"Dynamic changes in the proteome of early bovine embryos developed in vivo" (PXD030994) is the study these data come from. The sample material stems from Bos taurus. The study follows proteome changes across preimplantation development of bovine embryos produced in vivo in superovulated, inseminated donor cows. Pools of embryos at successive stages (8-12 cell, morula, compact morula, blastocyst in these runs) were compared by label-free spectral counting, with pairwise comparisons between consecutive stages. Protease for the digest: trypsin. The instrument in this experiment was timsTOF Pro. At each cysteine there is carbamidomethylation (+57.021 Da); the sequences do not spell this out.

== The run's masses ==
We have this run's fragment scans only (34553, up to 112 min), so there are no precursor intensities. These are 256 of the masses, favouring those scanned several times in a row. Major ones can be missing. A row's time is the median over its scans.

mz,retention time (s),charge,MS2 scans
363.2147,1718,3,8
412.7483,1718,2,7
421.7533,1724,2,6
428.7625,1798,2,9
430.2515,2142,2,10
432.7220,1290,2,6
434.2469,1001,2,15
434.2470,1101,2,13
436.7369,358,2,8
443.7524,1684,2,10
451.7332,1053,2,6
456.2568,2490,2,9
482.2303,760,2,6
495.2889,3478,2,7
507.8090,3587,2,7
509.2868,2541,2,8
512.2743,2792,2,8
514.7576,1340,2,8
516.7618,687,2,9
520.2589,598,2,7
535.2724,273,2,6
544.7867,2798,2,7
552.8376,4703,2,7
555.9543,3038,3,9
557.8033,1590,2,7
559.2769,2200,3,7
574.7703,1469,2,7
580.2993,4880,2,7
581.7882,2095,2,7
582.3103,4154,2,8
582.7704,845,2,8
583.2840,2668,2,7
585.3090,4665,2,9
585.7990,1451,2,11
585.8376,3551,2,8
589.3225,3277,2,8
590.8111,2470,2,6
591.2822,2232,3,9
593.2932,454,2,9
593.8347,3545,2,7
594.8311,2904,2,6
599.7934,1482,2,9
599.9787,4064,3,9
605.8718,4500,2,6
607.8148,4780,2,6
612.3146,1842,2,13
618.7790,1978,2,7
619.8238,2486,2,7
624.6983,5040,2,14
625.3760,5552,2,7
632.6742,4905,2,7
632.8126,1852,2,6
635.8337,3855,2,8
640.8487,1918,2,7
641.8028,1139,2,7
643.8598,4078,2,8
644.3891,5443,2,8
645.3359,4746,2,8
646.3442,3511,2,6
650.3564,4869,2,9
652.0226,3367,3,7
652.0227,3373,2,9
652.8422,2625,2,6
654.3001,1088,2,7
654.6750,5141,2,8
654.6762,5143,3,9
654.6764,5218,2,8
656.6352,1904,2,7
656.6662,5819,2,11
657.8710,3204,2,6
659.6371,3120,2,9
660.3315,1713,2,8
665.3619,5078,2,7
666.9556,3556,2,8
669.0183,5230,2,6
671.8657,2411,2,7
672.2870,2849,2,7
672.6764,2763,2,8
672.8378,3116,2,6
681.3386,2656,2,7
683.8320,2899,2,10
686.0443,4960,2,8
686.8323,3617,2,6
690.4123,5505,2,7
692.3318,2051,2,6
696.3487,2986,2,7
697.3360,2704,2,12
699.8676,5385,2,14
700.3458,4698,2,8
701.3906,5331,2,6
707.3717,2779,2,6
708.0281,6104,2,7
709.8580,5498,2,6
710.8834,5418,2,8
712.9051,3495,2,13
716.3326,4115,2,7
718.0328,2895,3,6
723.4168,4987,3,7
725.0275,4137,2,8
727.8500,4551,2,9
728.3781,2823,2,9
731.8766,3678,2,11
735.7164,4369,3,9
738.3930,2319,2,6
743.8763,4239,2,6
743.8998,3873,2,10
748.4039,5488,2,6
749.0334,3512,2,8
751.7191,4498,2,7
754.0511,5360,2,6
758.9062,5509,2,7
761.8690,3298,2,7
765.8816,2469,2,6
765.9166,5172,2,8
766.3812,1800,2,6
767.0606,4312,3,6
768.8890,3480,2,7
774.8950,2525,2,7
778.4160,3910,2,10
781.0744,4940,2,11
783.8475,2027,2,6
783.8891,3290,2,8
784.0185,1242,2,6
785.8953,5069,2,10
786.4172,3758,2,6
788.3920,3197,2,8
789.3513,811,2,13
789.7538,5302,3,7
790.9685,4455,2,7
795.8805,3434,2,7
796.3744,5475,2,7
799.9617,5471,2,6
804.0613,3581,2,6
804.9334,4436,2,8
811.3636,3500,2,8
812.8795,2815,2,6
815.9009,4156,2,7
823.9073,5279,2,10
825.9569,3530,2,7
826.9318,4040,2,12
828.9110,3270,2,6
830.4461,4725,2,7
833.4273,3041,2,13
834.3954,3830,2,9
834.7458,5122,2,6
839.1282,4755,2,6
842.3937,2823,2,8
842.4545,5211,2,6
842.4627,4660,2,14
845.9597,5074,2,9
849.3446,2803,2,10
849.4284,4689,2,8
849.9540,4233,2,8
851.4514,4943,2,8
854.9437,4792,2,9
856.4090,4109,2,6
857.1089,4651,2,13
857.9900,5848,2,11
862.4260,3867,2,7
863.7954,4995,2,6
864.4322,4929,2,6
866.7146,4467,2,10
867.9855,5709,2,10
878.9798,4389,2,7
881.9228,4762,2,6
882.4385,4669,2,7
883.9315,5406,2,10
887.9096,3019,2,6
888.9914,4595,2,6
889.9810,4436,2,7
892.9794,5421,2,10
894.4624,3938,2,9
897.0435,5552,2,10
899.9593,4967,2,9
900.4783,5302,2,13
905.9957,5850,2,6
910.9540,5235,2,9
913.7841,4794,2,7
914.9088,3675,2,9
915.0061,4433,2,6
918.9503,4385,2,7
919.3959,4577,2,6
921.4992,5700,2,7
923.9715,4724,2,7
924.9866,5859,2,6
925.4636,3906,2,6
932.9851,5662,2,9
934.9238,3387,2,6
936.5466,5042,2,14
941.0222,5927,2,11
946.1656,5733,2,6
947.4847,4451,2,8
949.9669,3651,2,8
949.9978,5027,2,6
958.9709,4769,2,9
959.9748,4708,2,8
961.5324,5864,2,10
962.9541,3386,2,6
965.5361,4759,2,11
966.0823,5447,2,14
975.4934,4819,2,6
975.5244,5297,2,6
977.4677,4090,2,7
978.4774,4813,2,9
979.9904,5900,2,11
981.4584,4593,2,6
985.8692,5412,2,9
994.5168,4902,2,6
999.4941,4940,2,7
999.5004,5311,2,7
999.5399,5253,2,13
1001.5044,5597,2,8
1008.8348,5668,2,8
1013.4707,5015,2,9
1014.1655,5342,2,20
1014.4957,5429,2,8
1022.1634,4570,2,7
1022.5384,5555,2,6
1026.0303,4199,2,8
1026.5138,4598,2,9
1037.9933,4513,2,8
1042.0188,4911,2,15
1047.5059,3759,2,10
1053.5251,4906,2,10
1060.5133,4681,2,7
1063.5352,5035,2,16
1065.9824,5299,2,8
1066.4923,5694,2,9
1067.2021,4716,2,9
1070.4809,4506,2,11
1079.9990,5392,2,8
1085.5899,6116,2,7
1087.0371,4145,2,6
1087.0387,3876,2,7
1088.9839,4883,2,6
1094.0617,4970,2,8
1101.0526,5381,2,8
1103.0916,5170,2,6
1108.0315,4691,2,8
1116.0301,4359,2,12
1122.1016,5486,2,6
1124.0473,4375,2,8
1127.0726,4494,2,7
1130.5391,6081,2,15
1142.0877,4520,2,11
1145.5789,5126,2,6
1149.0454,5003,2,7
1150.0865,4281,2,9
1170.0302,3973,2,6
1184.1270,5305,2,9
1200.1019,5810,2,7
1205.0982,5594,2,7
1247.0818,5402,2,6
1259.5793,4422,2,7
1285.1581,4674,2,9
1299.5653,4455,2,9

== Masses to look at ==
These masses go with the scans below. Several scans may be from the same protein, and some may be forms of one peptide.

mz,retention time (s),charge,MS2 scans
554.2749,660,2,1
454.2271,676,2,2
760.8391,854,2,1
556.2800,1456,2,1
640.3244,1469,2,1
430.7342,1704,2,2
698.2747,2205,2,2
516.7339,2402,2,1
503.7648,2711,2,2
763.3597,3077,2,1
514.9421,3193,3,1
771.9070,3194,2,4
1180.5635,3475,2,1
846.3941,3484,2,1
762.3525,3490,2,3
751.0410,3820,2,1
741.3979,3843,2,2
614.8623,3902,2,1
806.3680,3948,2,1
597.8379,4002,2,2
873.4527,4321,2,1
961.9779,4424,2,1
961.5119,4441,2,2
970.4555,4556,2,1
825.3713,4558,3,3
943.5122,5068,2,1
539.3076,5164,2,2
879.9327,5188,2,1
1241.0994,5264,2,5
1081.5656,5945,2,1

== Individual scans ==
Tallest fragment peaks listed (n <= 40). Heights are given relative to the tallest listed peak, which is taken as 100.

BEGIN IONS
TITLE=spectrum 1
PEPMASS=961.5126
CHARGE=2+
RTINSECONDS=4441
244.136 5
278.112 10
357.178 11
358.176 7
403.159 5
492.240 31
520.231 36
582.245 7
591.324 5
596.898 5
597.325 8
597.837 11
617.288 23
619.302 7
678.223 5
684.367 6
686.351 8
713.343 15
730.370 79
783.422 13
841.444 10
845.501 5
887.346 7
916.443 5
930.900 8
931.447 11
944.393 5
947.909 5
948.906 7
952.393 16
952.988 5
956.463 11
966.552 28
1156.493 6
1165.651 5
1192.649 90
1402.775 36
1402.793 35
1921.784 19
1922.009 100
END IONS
Annotation: 966.552 is y9+ | 1192.649 is y11+ +PE | 1402.793 is y13+ +PI | 783.422 is y14++ +Y | 357.178 is b3+ +LEN | 520.231 is b4+ +Y | 617.288 is b5+ +P | 730.370 is b6+ +I | 956.463 is b8+ +PE | 713.343 is b6-NH3+ | 492.240 is a4+ | 952.988 is precursor-NH3++ | 1922.009 is precursor+ | 278.112 is NY internal
Hits:
* LENYPIPEPGPNEVLLK [high]

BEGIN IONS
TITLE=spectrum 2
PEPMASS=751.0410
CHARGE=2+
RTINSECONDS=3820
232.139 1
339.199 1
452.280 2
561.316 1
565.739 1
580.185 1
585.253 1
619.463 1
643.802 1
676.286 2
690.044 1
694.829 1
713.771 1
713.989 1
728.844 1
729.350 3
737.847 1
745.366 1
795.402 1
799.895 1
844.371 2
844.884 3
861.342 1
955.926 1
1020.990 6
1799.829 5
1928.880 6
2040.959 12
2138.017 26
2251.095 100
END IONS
Annotation: no assignments
Hits: no reliable match

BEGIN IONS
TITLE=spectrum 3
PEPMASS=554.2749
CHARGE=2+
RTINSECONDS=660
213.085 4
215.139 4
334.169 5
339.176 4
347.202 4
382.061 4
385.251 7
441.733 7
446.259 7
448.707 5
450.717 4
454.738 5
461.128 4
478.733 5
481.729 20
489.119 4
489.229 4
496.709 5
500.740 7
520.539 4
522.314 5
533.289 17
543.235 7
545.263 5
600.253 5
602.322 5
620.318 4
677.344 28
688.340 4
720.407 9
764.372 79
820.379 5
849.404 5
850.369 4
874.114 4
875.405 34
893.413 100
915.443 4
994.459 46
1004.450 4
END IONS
Annotation: 446.259 is y4+ | 533.289 is y5+ +S | 620.318 is y6+ +S | 677.344 is y7+ +G | 339.176 is y7++ | 764.372 is y8+ +S | 893.413 is y9+ +E | 994.459 is y10+ +T | 215.139 is b2+ +LT | 602.322 is y6-H2O+ | 875.405 is y9-H2O+ | 489.229 is y10-NH3++ | 545.263 is precursor-H2O++
Hits:
* LTESGSSLGEK [very high]

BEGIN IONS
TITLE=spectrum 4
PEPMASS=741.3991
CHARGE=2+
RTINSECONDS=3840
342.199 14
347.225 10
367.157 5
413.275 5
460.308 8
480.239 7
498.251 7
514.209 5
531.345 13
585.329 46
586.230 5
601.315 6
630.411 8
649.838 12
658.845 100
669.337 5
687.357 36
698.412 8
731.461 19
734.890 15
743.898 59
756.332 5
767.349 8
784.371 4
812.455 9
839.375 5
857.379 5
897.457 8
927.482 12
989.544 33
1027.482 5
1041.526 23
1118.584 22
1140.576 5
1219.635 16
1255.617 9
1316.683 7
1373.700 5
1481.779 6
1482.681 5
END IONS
Annotation: 585.329 is y5+ | 698.412 is y6+ +I | 812.455 is y7+ +N | 927.482 is y8+ +D | 1041.526 is y9+ +N | 1255.617 is y11+ +DV | 342.199 is b3+ +ILD | 784.371 is b7+ | 897.457 is b8+ +I | 767.349 is b7-NH3+ | 1481.779 is precursor+
Hits:
* ILDVNDNIPVVDR [very high]

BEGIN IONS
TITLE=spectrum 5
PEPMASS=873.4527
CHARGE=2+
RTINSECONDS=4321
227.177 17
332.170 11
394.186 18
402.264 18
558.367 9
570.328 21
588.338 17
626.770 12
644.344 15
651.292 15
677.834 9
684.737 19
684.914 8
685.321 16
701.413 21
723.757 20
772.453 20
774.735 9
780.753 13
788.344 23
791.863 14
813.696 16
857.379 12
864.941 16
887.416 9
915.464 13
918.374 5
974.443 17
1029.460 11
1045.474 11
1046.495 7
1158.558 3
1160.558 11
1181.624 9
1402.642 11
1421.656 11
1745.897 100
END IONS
Annotation: 651.292 is y6+ | 788.344 is y7+ +H | 887.416 is y8+ +V | 974.443 is y9+ +S | 1045.474 is y10+ +A | 1158.558 is y11+ +L | 227.177 is b2+ +LL | 588.338 is b5+ +VDF | 701.413 is b6+ +L | 772.453 is b7+ +A | 1402.642 is y13-H2O+ | 570.328 is b5-H2O+ | 864.941 is precursor-NH3++ | 1745.897 is precursor+
Hits:
* LLVDFLASVHSTDNSK [high]

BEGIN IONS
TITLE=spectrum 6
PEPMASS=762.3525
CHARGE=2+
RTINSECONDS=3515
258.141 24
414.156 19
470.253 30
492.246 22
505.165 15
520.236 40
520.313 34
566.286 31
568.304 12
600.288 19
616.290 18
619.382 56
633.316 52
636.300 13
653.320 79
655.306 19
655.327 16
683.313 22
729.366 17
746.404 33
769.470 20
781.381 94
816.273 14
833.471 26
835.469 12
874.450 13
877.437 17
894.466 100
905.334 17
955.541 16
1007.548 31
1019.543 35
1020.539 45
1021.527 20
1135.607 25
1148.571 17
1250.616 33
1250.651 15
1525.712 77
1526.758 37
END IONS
Annotation: 520.313 is y4+ | 619.382 is y5+ +V | 833.471 is y7+ +DV | 1019.543 is y9+ +GE | 1148.571 is y10+ +E | 683.313 is y12++ +GC | 505.165 is b5+ | 905.334 is b9+ | 769.470 is y7-CH4SO+ | 955.541 is y9-CH4SO+ | 566.286 is y10-NH3++ | 1020.539 is y9+ isotope
Hits:
* ASGCEGEDVVM[Oxidation]LLK [high]

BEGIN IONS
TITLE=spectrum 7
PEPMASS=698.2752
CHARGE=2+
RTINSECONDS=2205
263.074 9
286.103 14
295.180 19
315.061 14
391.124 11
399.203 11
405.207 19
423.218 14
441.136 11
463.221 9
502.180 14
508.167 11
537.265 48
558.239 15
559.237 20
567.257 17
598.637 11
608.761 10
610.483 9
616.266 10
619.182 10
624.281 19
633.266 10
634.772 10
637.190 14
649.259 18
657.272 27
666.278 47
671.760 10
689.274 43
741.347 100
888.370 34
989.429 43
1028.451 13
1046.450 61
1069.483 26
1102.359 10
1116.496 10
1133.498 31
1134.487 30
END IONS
Annotation: 423.218 is y3+ +EFK | 537.265 is y4+ +N | 741.347 is y6+ +GF | 888.370 is y7+ +M[Oxidation] | 989.429 is y8+ +T | 1046.450 is y9+ +G | 1133.498 is y10+ +S | 567.257 is y10++ | 263.074 is b2+ +DM[Oxidation] | 508.167 is b5+ +SGT | 1102.359 is b10+ | 405.207 is y3-H2O+ | 1028.451 is y9-H2O+ | 1069.483 is y10-CH4SO+ | 558.239 is y10-H2O++ | 286.103 is b3-CH4SO+ | 637.190 is b6-H2O+ | 666.278 is precursor-CH4SO++ | 689.274 is precursor-H2O++
Hits:
* DM[Oxidation]SGTM[Oxidation]GFNEFK [very high]

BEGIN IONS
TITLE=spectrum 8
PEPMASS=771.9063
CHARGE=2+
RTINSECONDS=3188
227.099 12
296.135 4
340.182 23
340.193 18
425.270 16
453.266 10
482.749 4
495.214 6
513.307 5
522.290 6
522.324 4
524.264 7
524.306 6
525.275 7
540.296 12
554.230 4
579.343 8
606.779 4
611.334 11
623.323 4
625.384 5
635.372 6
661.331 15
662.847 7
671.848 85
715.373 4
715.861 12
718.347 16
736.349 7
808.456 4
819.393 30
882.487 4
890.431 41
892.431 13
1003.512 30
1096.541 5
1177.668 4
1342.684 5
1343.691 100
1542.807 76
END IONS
Annotation: 524.264 is y4+ | 661.331 is y5+ +H | 718.347 is y6+ +G | 819.393 is y7+ +T | 890.431 is y8+ +A | 1003.512 is y9+ +L | 623.323 is y11++ +EL | 1342.684 is y12+ +P | 671.848 is y12++ | 540.296 is b5+ | 882.487 is b9+ | 662.847 is y12-H2O++ | 522.290 is b5-H2O+ | 635.372 is b6-H2O+ | 1542.807 is precursor+ | 227.099 is PE internal | 296.135 is TGH internal | 340.182 is PEL internal | 453.266 is PELL internal | 524.306 is PELLA internal
Hits:
* LSPELLATGHFETK [very high]

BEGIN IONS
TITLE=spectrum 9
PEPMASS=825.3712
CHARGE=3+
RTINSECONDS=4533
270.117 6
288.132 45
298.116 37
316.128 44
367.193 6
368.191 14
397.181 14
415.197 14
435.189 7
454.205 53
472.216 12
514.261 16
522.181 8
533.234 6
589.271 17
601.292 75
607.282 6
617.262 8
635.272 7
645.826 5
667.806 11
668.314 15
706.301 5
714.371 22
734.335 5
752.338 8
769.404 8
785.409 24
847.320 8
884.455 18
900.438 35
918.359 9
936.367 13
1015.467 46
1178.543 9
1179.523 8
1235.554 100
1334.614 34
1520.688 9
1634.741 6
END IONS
Annotation: no assignments
Hits: not identified
A peptide near this m/z would explain some peaks: EWVGYDDAISFGYK/2 at m/z 825.37, with 316.128 is b2+ | 415.197 is b3+ | 472.216 is b4+ | 936.367 is b8+ | 1015.467 is y9+ | 1178.543 is y10+ | 1235.554 is y11+

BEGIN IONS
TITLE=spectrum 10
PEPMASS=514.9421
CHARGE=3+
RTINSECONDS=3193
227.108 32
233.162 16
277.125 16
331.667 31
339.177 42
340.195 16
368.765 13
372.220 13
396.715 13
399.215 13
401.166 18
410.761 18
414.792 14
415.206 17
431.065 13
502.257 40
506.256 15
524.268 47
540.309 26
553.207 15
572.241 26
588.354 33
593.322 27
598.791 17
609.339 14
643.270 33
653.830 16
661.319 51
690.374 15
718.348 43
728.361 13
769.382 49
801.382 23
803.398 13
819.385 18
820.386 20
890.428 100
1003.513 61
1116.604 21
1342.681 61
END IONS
The same neutral mass as scan 8, at another charge and at about the same time. The peaks in common include that scan's b5+, y4+, y5+, y6+, y7+, y8+, y9+ and y12+.
Annotation: 524.268 is y4+ | 661.319 is y5+ +H | 718.348 is y6+ +G | 819.385 is y7+ +T | 890.428 is y8+ +A | 1003.513 is y9+ +L | 502.257 is y9++ | 1116.604 is y10+ +L | 1342.681 is y12+ +PE | 540.309 is b5+ | 506.256 is y4-H2O+ | 801.382 is y7-H2O+
Hits:
* LSPELLATGHFETK [very high]

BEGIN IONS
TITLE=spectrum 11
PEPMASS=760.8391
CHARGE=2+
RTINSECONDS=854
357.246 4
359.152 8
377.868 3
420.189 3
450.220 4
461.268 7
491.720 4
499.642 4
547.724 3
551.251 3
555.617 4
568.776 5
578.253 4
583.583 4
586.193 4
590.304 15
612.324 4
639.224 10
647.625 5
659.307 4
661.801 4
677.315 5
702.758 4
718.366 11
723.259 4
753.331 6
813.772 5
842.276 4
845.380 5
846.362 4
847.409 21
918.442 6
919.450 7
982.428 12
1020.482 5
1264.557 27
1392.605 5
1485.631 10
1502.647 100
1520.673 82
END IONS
Annotation: 461.268 is y4+ | 590.304 is y5+ +E | 718.366 is y6+ +Q | 847.409 is y7+ +E | 918.442 is y8+ +A | 1392.605 is y12+ | 586.193 is b5-NH3+
Hits:
* QDEETAEQESNLK [very high]

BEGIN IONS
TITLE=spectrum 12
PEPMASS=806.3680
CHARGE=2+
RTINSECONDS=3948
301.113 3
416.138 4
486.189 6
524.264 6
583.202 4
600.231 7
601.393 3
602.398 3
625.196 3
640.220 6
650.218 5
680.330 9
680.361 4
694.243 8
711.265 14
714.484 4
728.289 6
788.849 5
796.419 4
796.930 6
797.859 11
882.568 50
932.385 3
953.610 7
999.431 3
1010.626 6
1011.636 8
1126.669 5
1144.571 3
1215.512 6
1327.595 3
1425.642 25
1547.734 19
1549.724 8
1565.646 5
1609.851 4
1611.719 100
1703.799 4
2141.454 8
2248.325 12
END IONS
Annotation: 524.264 is y4+ | 680.361 is y6+ +GV | 999.431 is y9+ +M[Oxidation]GD | 1215.512 is y11+ +SE | 1425.642 is y13+ +PL | 932.385 is b8+ | 797.859 is precursor-NH3++ | 1611.719 is precursor+
Hits:
* WPLSEM[Oxidation]GDGVFETK [high]
Likely interfering peptide: GNENANGAPAITLLVR/2 at m/z 805.43, with 301.113 is b3+ | 486.189 is b5+ | 600.231 is b6+ | 714.484 is y6+ | 728.289 is b8+ | 882.568 is y8+ | 953.610 is y9+ | 1010.626 is y10+

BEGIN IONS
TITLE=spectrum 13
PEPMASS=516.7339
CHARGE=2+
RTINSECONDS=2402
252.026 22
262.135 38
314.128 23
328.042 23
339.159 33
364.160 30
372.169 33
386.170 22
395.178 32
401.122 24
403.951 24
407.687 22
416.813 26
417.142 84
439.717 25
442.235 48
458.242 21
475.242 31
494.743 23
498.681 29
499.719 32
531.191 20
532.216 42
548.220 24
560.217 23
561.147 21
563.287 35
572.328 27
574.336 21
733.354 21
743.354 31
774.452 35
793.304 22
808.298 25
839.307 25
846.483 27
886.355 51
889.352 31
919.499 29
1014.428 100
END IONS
Annotation: no assignments
Hits: not identified

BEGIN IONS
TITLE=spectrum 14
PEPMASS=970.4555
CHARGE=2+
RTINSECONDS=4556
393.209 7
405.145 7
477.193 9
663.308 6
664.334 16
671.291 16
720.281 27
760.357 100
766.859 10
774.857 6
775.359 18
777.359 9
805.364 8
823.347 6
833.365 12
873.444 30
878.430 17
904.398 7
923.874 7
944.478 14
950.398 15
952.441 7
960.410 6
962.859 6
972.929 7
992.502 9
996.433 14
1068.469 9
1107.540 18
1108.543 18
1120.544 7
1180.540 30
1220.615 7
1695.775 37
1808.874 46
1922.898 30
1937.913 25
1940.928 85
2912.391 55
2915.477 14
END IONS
Annotation: 663.308 is y5+ | 760.357 is y6+ +P | 873.444 is y7+ +I | 944.478 is y8+ +A | 1107.540 is y9+ +Y | 1220.615 is y10+ +I | 720.281 is b6+ | 833.365 is b7+ +I | 996.433 is b8+ +Y | 1180.540 is b10+ +AI | 805.364 is a7+ | 1108.543 is y9+ isotope
Hits:
* VEM[Oxidation]ESQIYAIPEDIMR [high]

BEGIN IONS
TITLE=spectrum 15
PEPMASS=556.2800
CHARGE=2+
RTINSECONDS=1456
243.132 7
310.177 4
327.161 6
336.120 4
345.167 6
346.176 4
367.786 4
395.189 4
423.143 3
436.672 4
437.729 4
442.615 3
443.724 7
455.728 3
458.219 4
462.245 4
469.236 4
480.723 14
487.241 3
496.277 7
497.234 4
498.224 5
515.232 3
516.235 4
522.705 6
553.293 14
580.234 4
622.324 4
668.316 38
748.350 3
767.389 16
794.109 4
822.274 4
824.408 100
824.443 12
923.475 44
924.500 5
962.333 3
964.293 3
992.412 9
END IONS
Annotation: 310.177 is y2+ +YK | 496.277 is y4+ +SV | 553.293 is y5+ +G | 668.316 is y6+ +D | 767.389 is y7+ +V | 824.408 is y8+ +G | 923.475 is y9+ +V | 462.245 is y9++ | 327.161 is b4-H2O+
Hits:
* STVGVDGSVYK [very high]

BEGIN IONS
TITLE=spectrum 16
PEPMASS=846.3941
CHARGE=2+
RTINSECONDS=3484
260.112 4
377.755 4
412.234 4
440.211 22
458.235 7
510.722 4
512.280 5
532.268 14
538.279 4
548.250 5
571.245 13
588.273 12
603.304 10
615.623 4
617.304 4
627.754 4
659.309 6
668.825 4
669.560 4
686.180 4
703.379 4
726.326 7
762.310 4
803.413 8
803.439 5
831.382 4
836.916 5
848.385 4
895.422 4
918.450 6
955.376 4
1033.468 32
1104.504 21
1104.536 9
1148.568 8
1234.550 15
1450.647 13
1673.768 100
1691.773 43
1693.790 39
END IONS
Annotation: 532.268 is y4+ | 603.304 is y5+ +A | 803.413 is y7+ +TV | 918.450 is y8+ +D | 1033.468 is y9+ +D | 1104.504 is y10+ +A | 1450.647 is y13+ +SQM | 588.273 is b5+ | 659.309 is b6+ +A | 440.211 is b4-NH3+ | 571.245 is b5-NH3+ | 1691.773 is precursor+
Hits:
* QISQMADDTVAELDR [very high]

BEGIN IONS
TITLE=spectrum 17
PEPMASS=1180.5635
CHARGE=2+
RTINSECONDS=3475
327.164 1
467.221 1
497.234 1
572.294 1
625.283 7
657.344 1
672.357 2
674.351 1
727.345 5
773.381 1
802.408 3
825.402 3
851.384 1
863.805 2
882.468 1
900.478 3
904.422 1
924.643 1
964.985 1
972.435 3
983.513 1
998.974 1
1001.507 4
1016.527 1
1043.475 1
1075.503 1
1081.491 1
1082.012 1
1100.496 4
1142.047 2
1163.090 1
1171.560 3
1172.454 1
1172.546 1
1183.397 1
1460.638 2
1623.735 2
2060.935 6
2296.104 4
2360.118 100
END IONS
Annotation: 625.283 is y5+ | 825.402 is y7+ +VT | 972.435 is y8+ +M[Oxidation] | 1043.475 is y9+ +A | 1100.496 is y10+ +G | 1460.638 is y14+ | 2060.935 is y21+ | 572.294 is b7+ | 900.478 is b10+ +TQV | 1001.507 is b11+ +T | 882.468 is b10-H2O+ | 983.513 is b11-H2O+ | 1171.560 is precursor-H2O++ | 2360.118 is precursor+
Hits:
* SLVSGGATQVTGTTGAM[Oxidation]VTSDTFR [high]

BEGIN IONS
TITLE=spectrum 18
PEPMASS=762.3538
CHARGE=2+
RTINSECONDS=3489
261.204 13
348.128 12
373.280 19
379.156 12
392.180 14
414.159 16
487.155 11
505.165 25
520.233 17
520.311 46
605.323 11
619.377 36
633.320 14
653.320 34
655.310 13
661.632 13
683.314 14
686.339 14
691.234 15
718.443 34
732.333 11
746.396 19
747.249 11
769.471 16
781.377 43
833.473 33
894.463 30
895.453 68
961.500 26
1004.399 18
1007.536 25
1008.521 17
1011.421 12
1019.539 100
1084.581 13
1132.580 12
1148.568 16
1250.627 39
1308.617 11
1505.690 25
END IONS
Same precursor as scan 6 and at about the same time. Recurring here: that scan's b5+, y4+, y5+, y7+, y9+, y10+ and y12++.
Annotation: 373.280 is y3+ +LLK | 520.311 is y4+ +M[Oxidation] | 619.377 is y5+ +V | 718.443 is y6+ +V | 833.473 is y7+ +D | 1019.539 is y9+ +GE | 1148.568 is y10+ +E | 1308.617 is y11+ +C | 683.314 is y12++ +G | 505.165 is b5+ | 691.234 is b7+ +GE | 1004.399 is b10+ +DVV | 769.471 is y7-CH4SO+ | 1084.581 is y10-CH4SO+ | 487.155 is b5-H2O+
Hits:
* ASGCEGEDVVM[Oxidation]LLK [very high]

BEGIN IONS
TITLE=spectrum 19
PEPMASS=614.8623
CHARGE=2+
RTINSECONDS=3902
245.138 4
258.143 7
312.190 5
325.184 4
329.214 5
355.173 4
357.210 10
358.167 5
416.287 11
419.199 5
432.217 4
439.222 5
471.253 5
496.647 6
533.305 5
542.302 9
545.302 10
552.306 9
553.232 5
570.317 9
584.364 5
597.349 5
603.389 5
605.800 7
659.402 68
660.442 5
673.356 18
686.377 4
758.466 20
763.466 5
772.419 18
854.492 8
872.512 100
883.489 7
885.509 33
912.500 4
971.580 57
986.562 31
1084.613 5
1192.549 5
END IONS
Annotation: 416.287 is y4+ | 659.402 is y7+ +GSV | 758.466 is y8+ +V | 872.512 is y9+ +N | 971.580 is y10+ +V | 258.143 is b3+ +GSI | 357.210 is b4+ +V | 471.253 is b5+ +N | 570.317 is b6+ +V | 912.500 is b10+ | 584.364 is y6-H2O+ | 854.492 is y9-H2O+ | 552.306 is b6-H2O+ | 329.214 is a4+ | 358.167 is NVGS internal
Hits:
* GSIVNVGSVVGLK [very high]
Likely interfering peptide: FPTLVQLEQR/2 at m/z 615.84, with 432.217 is y3+ | 545.302 is y4+ | 673.356 is y5+ | 686.377 is b6+ | 772.419 is y6+ | 885.509 is y7+

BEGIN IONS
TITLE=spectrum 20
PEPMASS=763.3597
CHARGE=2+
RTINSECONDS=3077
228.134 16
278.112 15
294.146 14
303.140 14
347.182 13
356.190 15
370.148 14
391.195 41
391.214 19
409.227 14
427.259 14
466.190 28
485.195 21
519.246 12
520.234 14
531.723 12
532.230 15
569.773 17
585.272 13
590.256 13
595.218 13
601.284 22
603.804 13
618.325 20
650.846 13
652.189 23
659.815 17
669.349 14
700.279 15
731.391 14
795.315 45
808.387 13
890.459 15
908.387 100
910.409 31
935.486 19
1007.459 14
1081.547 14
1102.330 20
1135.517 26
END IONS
Annotation: 294.146 is y2+ +M[Oxidation]K | 466.190 is y4+ +GD | 795.315 is y7+ +EAE | 908.387 is y8+ +L | 1007.459 is y9+ +V | 1135.517 is y10+ +Q | 278.112 is b2+ +YN | 391.195 is b3+ +L | 519.246 is b4+ +Q | 618.325 is b5+ +V | 731.391 is b6+ +L | 601.284 is b5-NH3+ | 356.190 is NLQ internal
Hits:
* YNLQVLEAEGDM[Oxidation]K [very high]

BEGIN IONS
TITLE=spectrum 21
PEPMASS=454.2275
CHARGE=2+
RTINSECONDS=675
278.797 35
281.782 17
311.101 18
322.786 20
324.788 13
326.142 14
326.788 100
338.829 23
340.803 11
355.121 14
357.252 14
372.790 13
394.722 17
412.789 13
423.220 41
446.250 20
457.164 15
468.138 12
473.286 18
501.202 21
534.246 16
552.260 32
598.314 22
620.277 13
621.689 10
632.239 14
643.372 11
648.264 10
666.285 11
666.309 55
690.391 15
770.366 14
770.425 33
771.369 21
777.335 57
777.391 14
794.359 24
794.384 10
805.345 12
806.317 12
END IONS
Annotation: 423.220 is y3+ +FEK | 552.260 is y4+ +E | 666.309 is y5+ +N | 794.359 is y6+ +Q | 534.246 is y4-H2O+ | 777.335 is y6-NH3+
Hits:
* IQNEFEK [high]

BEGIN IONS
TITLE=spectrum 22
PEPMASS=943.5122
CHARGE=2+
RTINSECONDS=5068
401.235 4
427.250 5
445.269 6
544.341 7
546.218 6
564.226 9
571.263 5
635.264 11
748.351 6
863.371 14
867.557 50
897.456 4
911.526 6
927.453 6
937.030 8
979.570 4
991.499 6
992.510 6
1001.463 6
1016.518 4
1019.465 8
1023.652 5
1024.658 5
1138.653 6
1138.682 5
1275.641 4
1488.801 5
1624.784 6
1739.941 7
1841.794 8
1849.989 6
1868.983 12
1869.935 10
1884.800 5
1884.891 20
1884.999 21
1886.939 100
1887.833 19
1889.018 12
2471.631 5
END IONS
Annotation: 445.269 is y4+ | 544.341 is y5+ +V | 867.557 is y8+ +PIL | 1023.652 is y10+ +GV | 1138.682 is y11+ +D | 564.226 is b5+ | 635.264 is b6+ +A | 748.351 is b7+ +L | 863.371 is b8+ +D | 1019.465 is b10+ +GV | 1739.941 is b17+ | 546.218 is b5-H2O+ | 1001.463 is b10-H2O+ | 1024.658 is y10+ isotope
Hits:
* M[Oxidation]VTSEALDGVPILVLANK [high]

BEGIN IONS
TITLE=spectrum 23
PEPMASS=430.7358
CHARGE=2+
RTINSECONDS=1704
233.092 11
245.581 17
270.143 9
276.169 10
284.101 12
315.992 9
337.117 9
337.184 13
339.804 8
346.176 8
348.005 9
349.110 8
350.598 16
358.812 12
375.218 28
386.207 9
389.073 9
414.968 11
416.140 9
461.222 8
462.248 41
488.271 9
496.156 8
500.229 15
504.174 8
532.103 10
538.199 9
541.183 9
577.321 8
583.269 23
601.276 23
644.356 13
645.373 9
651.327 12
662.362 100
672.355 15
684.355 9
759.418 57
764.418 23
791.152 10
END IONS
Annotation: 375.218 is y3+ +DLK | 462.248 is y4+ +S | 662.362 is y6+ +SI | 759.418 is y7+ +P | 601.276 is b6+ | 644.356 is y6-H2O+ | 583.269 is b6-H2O+ | 500.229 is PSISD internal
Hits:
* TPSISDLK [very high]

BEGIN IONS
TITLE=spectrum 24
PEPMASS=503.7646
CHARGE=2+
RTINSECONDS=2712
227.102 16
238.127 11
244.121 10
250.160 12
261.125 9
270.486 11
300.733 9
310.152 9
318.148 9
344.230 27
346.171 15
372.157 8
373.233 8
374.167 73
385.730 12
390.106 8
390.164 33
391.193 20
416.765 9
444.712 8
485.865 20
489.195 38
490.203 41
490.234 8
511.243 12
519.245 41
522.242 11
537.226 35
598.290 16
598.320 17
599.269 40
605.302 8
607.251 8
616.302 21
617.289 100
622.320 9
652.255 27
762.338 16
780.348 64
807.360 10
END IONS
Annotation: 537.226 is y4+ | 652.255 is y5+ +D | 780.348 is y6+ +K | 762.338 is y6-H2O+
Hits:
* ILKDEM[Oxidation]NK [high]

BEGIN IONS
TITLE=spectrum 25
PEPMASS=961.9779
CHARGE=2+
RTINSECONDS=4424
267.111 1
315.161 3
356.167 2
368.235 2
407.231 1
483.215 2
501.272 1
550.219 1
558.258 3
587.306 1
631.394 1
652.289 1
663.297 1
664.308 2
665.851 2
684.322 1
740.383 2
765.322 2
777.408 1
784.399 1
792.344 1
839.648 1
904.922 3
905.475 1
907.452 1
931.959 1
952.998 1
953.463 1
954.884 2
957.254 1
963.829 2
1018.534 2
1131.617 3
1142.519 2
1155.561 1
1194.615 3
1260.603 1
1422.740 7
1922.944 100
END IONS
Annotation: 550.219 is y4+ | 792.344 is y6+ +EL | 1155.561 is y9+ +HLL | 1422.740 is y12+ +GPI | 558.258 is b6+ | 1018.534 is b10+ | 1131.617 is b11+ +L | 483.215 is b5-H2O+ | 952.998 is precursor-H2O++ | 953.463 is precursor-NH3++
Hits:
* [Acetyl]-GTTAQGPIHLLELCDQK [high]

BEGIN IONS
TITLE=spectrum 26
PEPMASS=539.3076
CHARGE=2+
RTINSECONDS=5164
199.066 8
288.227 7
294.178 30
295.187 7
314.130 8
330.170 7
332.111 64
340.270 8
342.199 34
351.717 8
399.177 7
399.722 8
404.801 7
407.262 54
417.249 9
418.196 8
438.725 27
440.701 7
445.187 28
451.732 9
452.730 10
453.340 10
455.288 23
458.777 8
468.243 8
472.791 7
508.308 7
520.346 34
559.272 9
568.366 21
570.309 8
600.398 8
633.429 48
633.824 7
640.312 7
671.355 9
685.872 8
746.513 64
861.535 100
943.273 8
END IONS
Annotation: 294.178 is y2+ +FK | 407.262 is y3+ +L | 520.346 is y4+ +I | 633.429 is y5+ +L | 746.513 is y6+ +L | 861.535 is y7+ +D | 332.111 is b3+ +DTD | 445.187 is b4+ +L | 671.355 is b6+ +LI | 472.791 is y8-H2O++ | 199.066 is b2-H2O+ | 342.199 is DLL internal | 453.340 is LLIL internal
Hits:
* DTDLLILFK [very high]

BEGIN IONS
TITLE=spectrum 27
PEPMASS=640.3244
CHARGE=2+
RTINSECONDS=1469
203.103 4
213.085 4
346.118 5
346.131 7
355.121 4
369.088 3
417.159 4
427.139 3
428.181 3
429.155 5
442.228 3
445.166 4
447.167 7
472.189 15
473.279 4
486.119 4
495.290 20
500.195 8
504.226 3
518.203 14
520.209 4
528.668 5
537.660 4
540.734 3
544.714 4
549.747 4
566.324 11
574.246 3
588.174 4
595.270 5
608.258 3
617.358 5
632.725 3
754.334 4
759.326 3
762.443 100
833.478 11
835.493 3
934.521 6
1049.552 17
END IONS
Annotation: 495.290 is y5+ | 566.324 is y6+ +A | 762.443 is y8+ +PV | 833.478 is y9+ +A | 934.521 is y10+ +T | 1049.552 is y11+ +D | 346.118 is b3+ +TED | 447.167 is b4+ +T | 518.203 is b5+ +A | 213.085 is b2-H2O+ | 429.155 is b4-H2O+ | 500.195 is b5-H2O+ | 203.103 is a2+ | 417.159 is EDTA internal
Hits:
* TEDTAPVAPPGPK [very high]

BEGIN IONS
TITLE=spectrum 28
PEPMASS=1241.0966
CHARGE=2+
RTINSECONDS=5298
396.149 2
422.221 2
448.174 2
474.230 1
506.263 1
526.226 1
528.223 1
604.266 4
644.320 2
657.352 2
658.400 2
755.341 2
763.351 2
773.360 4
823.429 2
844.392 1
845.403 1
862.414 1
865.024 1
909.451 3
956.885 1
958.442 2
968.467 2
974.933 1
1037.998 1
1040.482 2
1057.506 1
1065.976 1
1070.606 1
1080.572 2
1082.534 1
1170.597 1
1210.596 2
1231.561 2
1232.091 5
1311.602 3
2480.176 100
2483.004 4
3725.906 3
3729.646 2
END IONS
Annotation: 422.221 is y4+ | 909.451 is y9+ | 1311.602 is y12+ +CLE | 644.320 is b6+ | 773.360 is b7+ +E | 844.392 is b8+ +A | 958.442 is b9+ +N | 1057.506 is b10+ +V | 1170.597 is b11+ +L | 755.341 is b7-H2O+ | 1040.482 is b10-NH3+ | 1232.091 is precursor-H2O++
Hits:
* VENTSIEANVLCLESEISASTSK [high]

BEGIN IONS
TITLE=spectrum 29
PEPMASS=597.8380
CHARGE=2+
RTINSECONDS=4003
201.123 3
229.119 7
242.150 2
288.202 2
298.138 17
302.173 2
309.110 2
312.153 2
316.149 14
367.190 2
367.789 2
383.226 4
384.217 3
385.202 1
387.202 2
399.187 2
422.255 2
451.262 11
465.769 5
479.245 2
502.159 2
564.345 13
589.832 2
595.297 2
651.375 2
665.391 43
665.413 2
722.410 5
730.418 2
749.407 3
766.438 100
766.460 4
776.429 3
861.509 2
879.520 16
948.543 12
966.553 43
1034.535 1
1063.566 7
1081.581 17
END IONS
Annotation: 288.202 is y2+ +LR | 451.262 is y3+ +Y | 564.345 is y4+ +L | 665.391 is y5+ +T | 766.438 is y6+ +T | 879.520 is y7+ +L | 966.553 is y8+ +S | 1081.581 is y9+ +D | 229.119 is b2+ +LD | 316.149 is b3+ +S | 749.407 is y6-NH3+ | 861.509 is y7-H2O+ | 948.543 is y8-H2O+ | 1063.566 is y9-H2O+ | 298.138 is b3-H2O+ | 201.123 is a2+ | 479.245 is TTLY internal
Hits:
* LDSLTTLYLR [very high]

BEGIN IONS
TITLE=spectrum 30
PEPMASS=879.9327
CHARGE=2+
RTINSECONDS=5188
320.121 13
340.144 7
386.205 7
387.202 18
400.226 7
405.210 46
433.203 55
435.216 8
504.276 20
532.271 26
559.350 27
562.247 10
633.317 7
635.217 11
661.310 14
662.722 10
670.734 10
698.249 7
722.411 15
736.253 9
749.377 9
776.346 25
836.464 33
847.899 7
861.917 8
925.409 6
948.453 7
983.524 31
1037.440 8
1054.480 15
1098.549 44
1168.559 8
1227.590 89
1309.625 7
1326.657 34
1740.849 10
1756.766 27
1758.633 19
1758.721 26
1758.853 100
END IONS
Annotation: 559.350 is y5+ | 722.411 is y6+ +Y | 836.464 is y7+ +N | 983.524 is y8+ +F | 1098.549 is y9+ +D | 1227.590 is y10+ +E | 1326.657 is y11+ +V | 320.121 is b3+ +FDG | 433.203 is b4+ +I | 532.271 is b5+ +V | 661.310 is b6+ +E | 776.346 is b7+ +D | 1037.440 is b9+ +FN | 1309.625 is y11-NH3+ | 405.210 is a4+ | 504.276 is a5+ | 633.317 is a6+ | 1758.853 is precursor+
Hits:
* FDGIVEDFNYGTLLR [very high]

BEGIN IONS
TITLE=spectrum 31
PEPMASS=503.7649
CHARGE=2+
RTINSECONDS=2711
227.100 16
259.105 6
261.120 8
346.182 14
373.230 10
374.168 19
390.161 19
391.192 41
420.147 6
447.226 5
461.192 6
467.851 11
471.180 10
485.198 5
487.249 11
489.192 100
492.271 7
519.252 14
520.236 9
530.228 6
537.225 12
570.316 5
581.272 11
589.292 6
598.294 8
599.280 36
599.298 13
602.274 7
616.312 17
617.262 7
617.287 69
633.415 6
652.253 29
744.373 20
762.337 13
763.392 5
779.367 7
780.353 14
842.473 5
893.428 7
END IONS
The same precursor as scan 24 and at about the same time. Recurring here: that scan's y4+, y5+ and y6+.
Annotation: 537.225 is y4+ | 652.253 is y5+ +D | 780.353 is y6+ +K | 893.428 is y7+ +L | 447.226 is y7++ | 762.337 is y6-H2O+
Hits:
* ILKDEM[Oxidation]NK [high]

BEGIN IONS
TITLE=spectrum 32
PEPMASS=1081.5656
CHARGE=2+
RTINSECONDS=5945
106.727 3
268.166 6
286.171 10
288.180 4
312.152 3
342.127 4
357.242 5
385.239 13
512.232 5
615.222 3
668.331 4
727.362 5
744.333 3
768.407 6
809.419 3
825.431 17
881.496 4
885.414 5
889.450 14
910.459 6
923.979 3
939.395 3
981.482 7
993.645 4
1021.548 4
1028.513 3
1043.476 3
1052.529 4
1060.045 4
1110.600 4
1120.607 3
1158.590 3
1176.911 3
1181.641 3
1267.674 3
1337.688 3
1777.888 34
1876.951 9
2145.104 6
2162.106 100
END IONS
Annotation: 668.331 is y6+ | 910.459 is y8+ +EI | 981.482 is y9+ +A | 1052.529 is y10+ +A | 1337.688 is y13+ +ATI | 1777.888 is y17+ | 889.450 is y17++ | 1876.951 is y18+ +V | 286.171 is b3+ +VSV | 385.239 is b4+ +V | 825.431 is b8+ | 1110.600 is b11+ +ATI | 1181.641 is b12+ +A | 268.166 is b3-H2O+ | 2162.106 is precursor+ | 312.152 is VPD internal | 342.127 is PDE internal | 512.232 is PDEVA internal
Hits:
* VSVVPDEVATIAAEITAFSSR [high]

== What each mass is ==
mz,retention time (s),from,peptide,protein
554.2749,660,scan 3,LTESGSSLGEK,FLAD1
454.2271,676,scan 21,IQNEFEK,SF3A3
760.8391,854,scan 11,QDEETAEQESNLK,SCAF11
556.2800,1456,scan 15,STVGVDGSVYK,HK2
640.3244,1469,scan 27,TEDTAPVAPPGPK,SEMA3B
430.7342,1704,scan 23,TPSISDLK,GFM1
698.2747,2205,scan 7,DM[Oxidation]SGTM[Oxidation]GFNEFK,SRI
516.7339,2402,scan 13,unknown,-
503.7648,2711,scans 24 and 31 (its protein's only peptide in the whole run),ILKDEM[Oxidation]NK,ODF2 (rests on one peptide)
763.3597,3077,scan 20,YNLQVLEAEGDM[Oxidation]K,FLAD1
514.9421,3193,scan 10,LSPELLATGHFETK,HK2
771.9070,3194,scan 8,LSPELLATGHFETK,HK2
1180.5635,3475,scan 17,SLVSGGATQVTGTTGAM[Oxidation]VTSDTFR,DSG2
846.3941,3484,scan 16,QISQMADDTVAELDR,MRRF
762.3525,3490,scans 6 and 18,ASGCEGEDVVM[Oxidation]LLK,HK2
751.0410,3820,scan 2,unknown,-
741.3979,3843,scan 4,ILDVNDNIPVVDR,DSG2
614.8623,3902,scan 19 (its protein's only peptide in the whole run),GSIVNVGSVVGLK,CBR4 (rests on one peptide)
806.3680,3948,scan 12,WPLSEM[Oxidation]GDGVFETK,GLOD4
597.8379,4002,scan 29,LDSLTTLYLR,SHOC2
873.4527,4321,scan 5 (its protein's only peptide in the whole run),LLVDFLASVHSTDNSK,ABHD6 (rests on one peptide)
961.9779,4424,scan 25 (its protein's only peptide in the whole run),[Acetyl]-GTTAQGPIHLLELCDQK,INCENP (rests on one peptide)
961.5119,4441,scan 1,LENYPIPEPGPNEVLLK,SORD
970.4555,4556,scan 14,VEM[Oxidation]ESQIYAIPEDIMR,HK2
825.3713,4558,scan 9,unknown,-
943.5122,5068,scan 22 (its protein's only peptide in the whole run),M[Oxidation]VTSEALDGVPILVLANK,ARFRP1 (rests on one peptide)
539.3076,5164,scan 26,DTDLLILFK,SSB
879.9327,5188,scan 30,FDGIVEDFNYGTLLR,PBDC1
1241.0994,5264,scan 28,VENTSIEANVLCLESEISASTSK,SCAF11
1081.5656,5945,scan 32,VSVVPDEVATIAAEITAFSSR,FLAD1

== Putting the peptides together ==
- Scans 3, 20 and 32: 3 peptides of FAD synthase (FLAD1, F6R6Q1). These scans cover residues 52-72, 272-282 and 359-371 of its 490 residues.
- Scans 4 and 17: 2 peptides of Desmoglein 2 (DSG2, A0AAA9RYG1). These scans cover residues 343-355 and 873-896 of its 1269 residues.
- Scans 6, 8, 10, 14, 15 and 18: 4 peptides of Hexokinase-2 (HK2, A0A3Q1LZ02). These scans cover residues 105-120, 324-337, 408-418 and 625-638 of its 917 residues.
- Scans 11 and 28: 2 peptides of SR-related CTD associated factor 11 (SCAF11, F1N2H2). These scans cover residues 492-514 and 1170-1182 of its 1453 residues.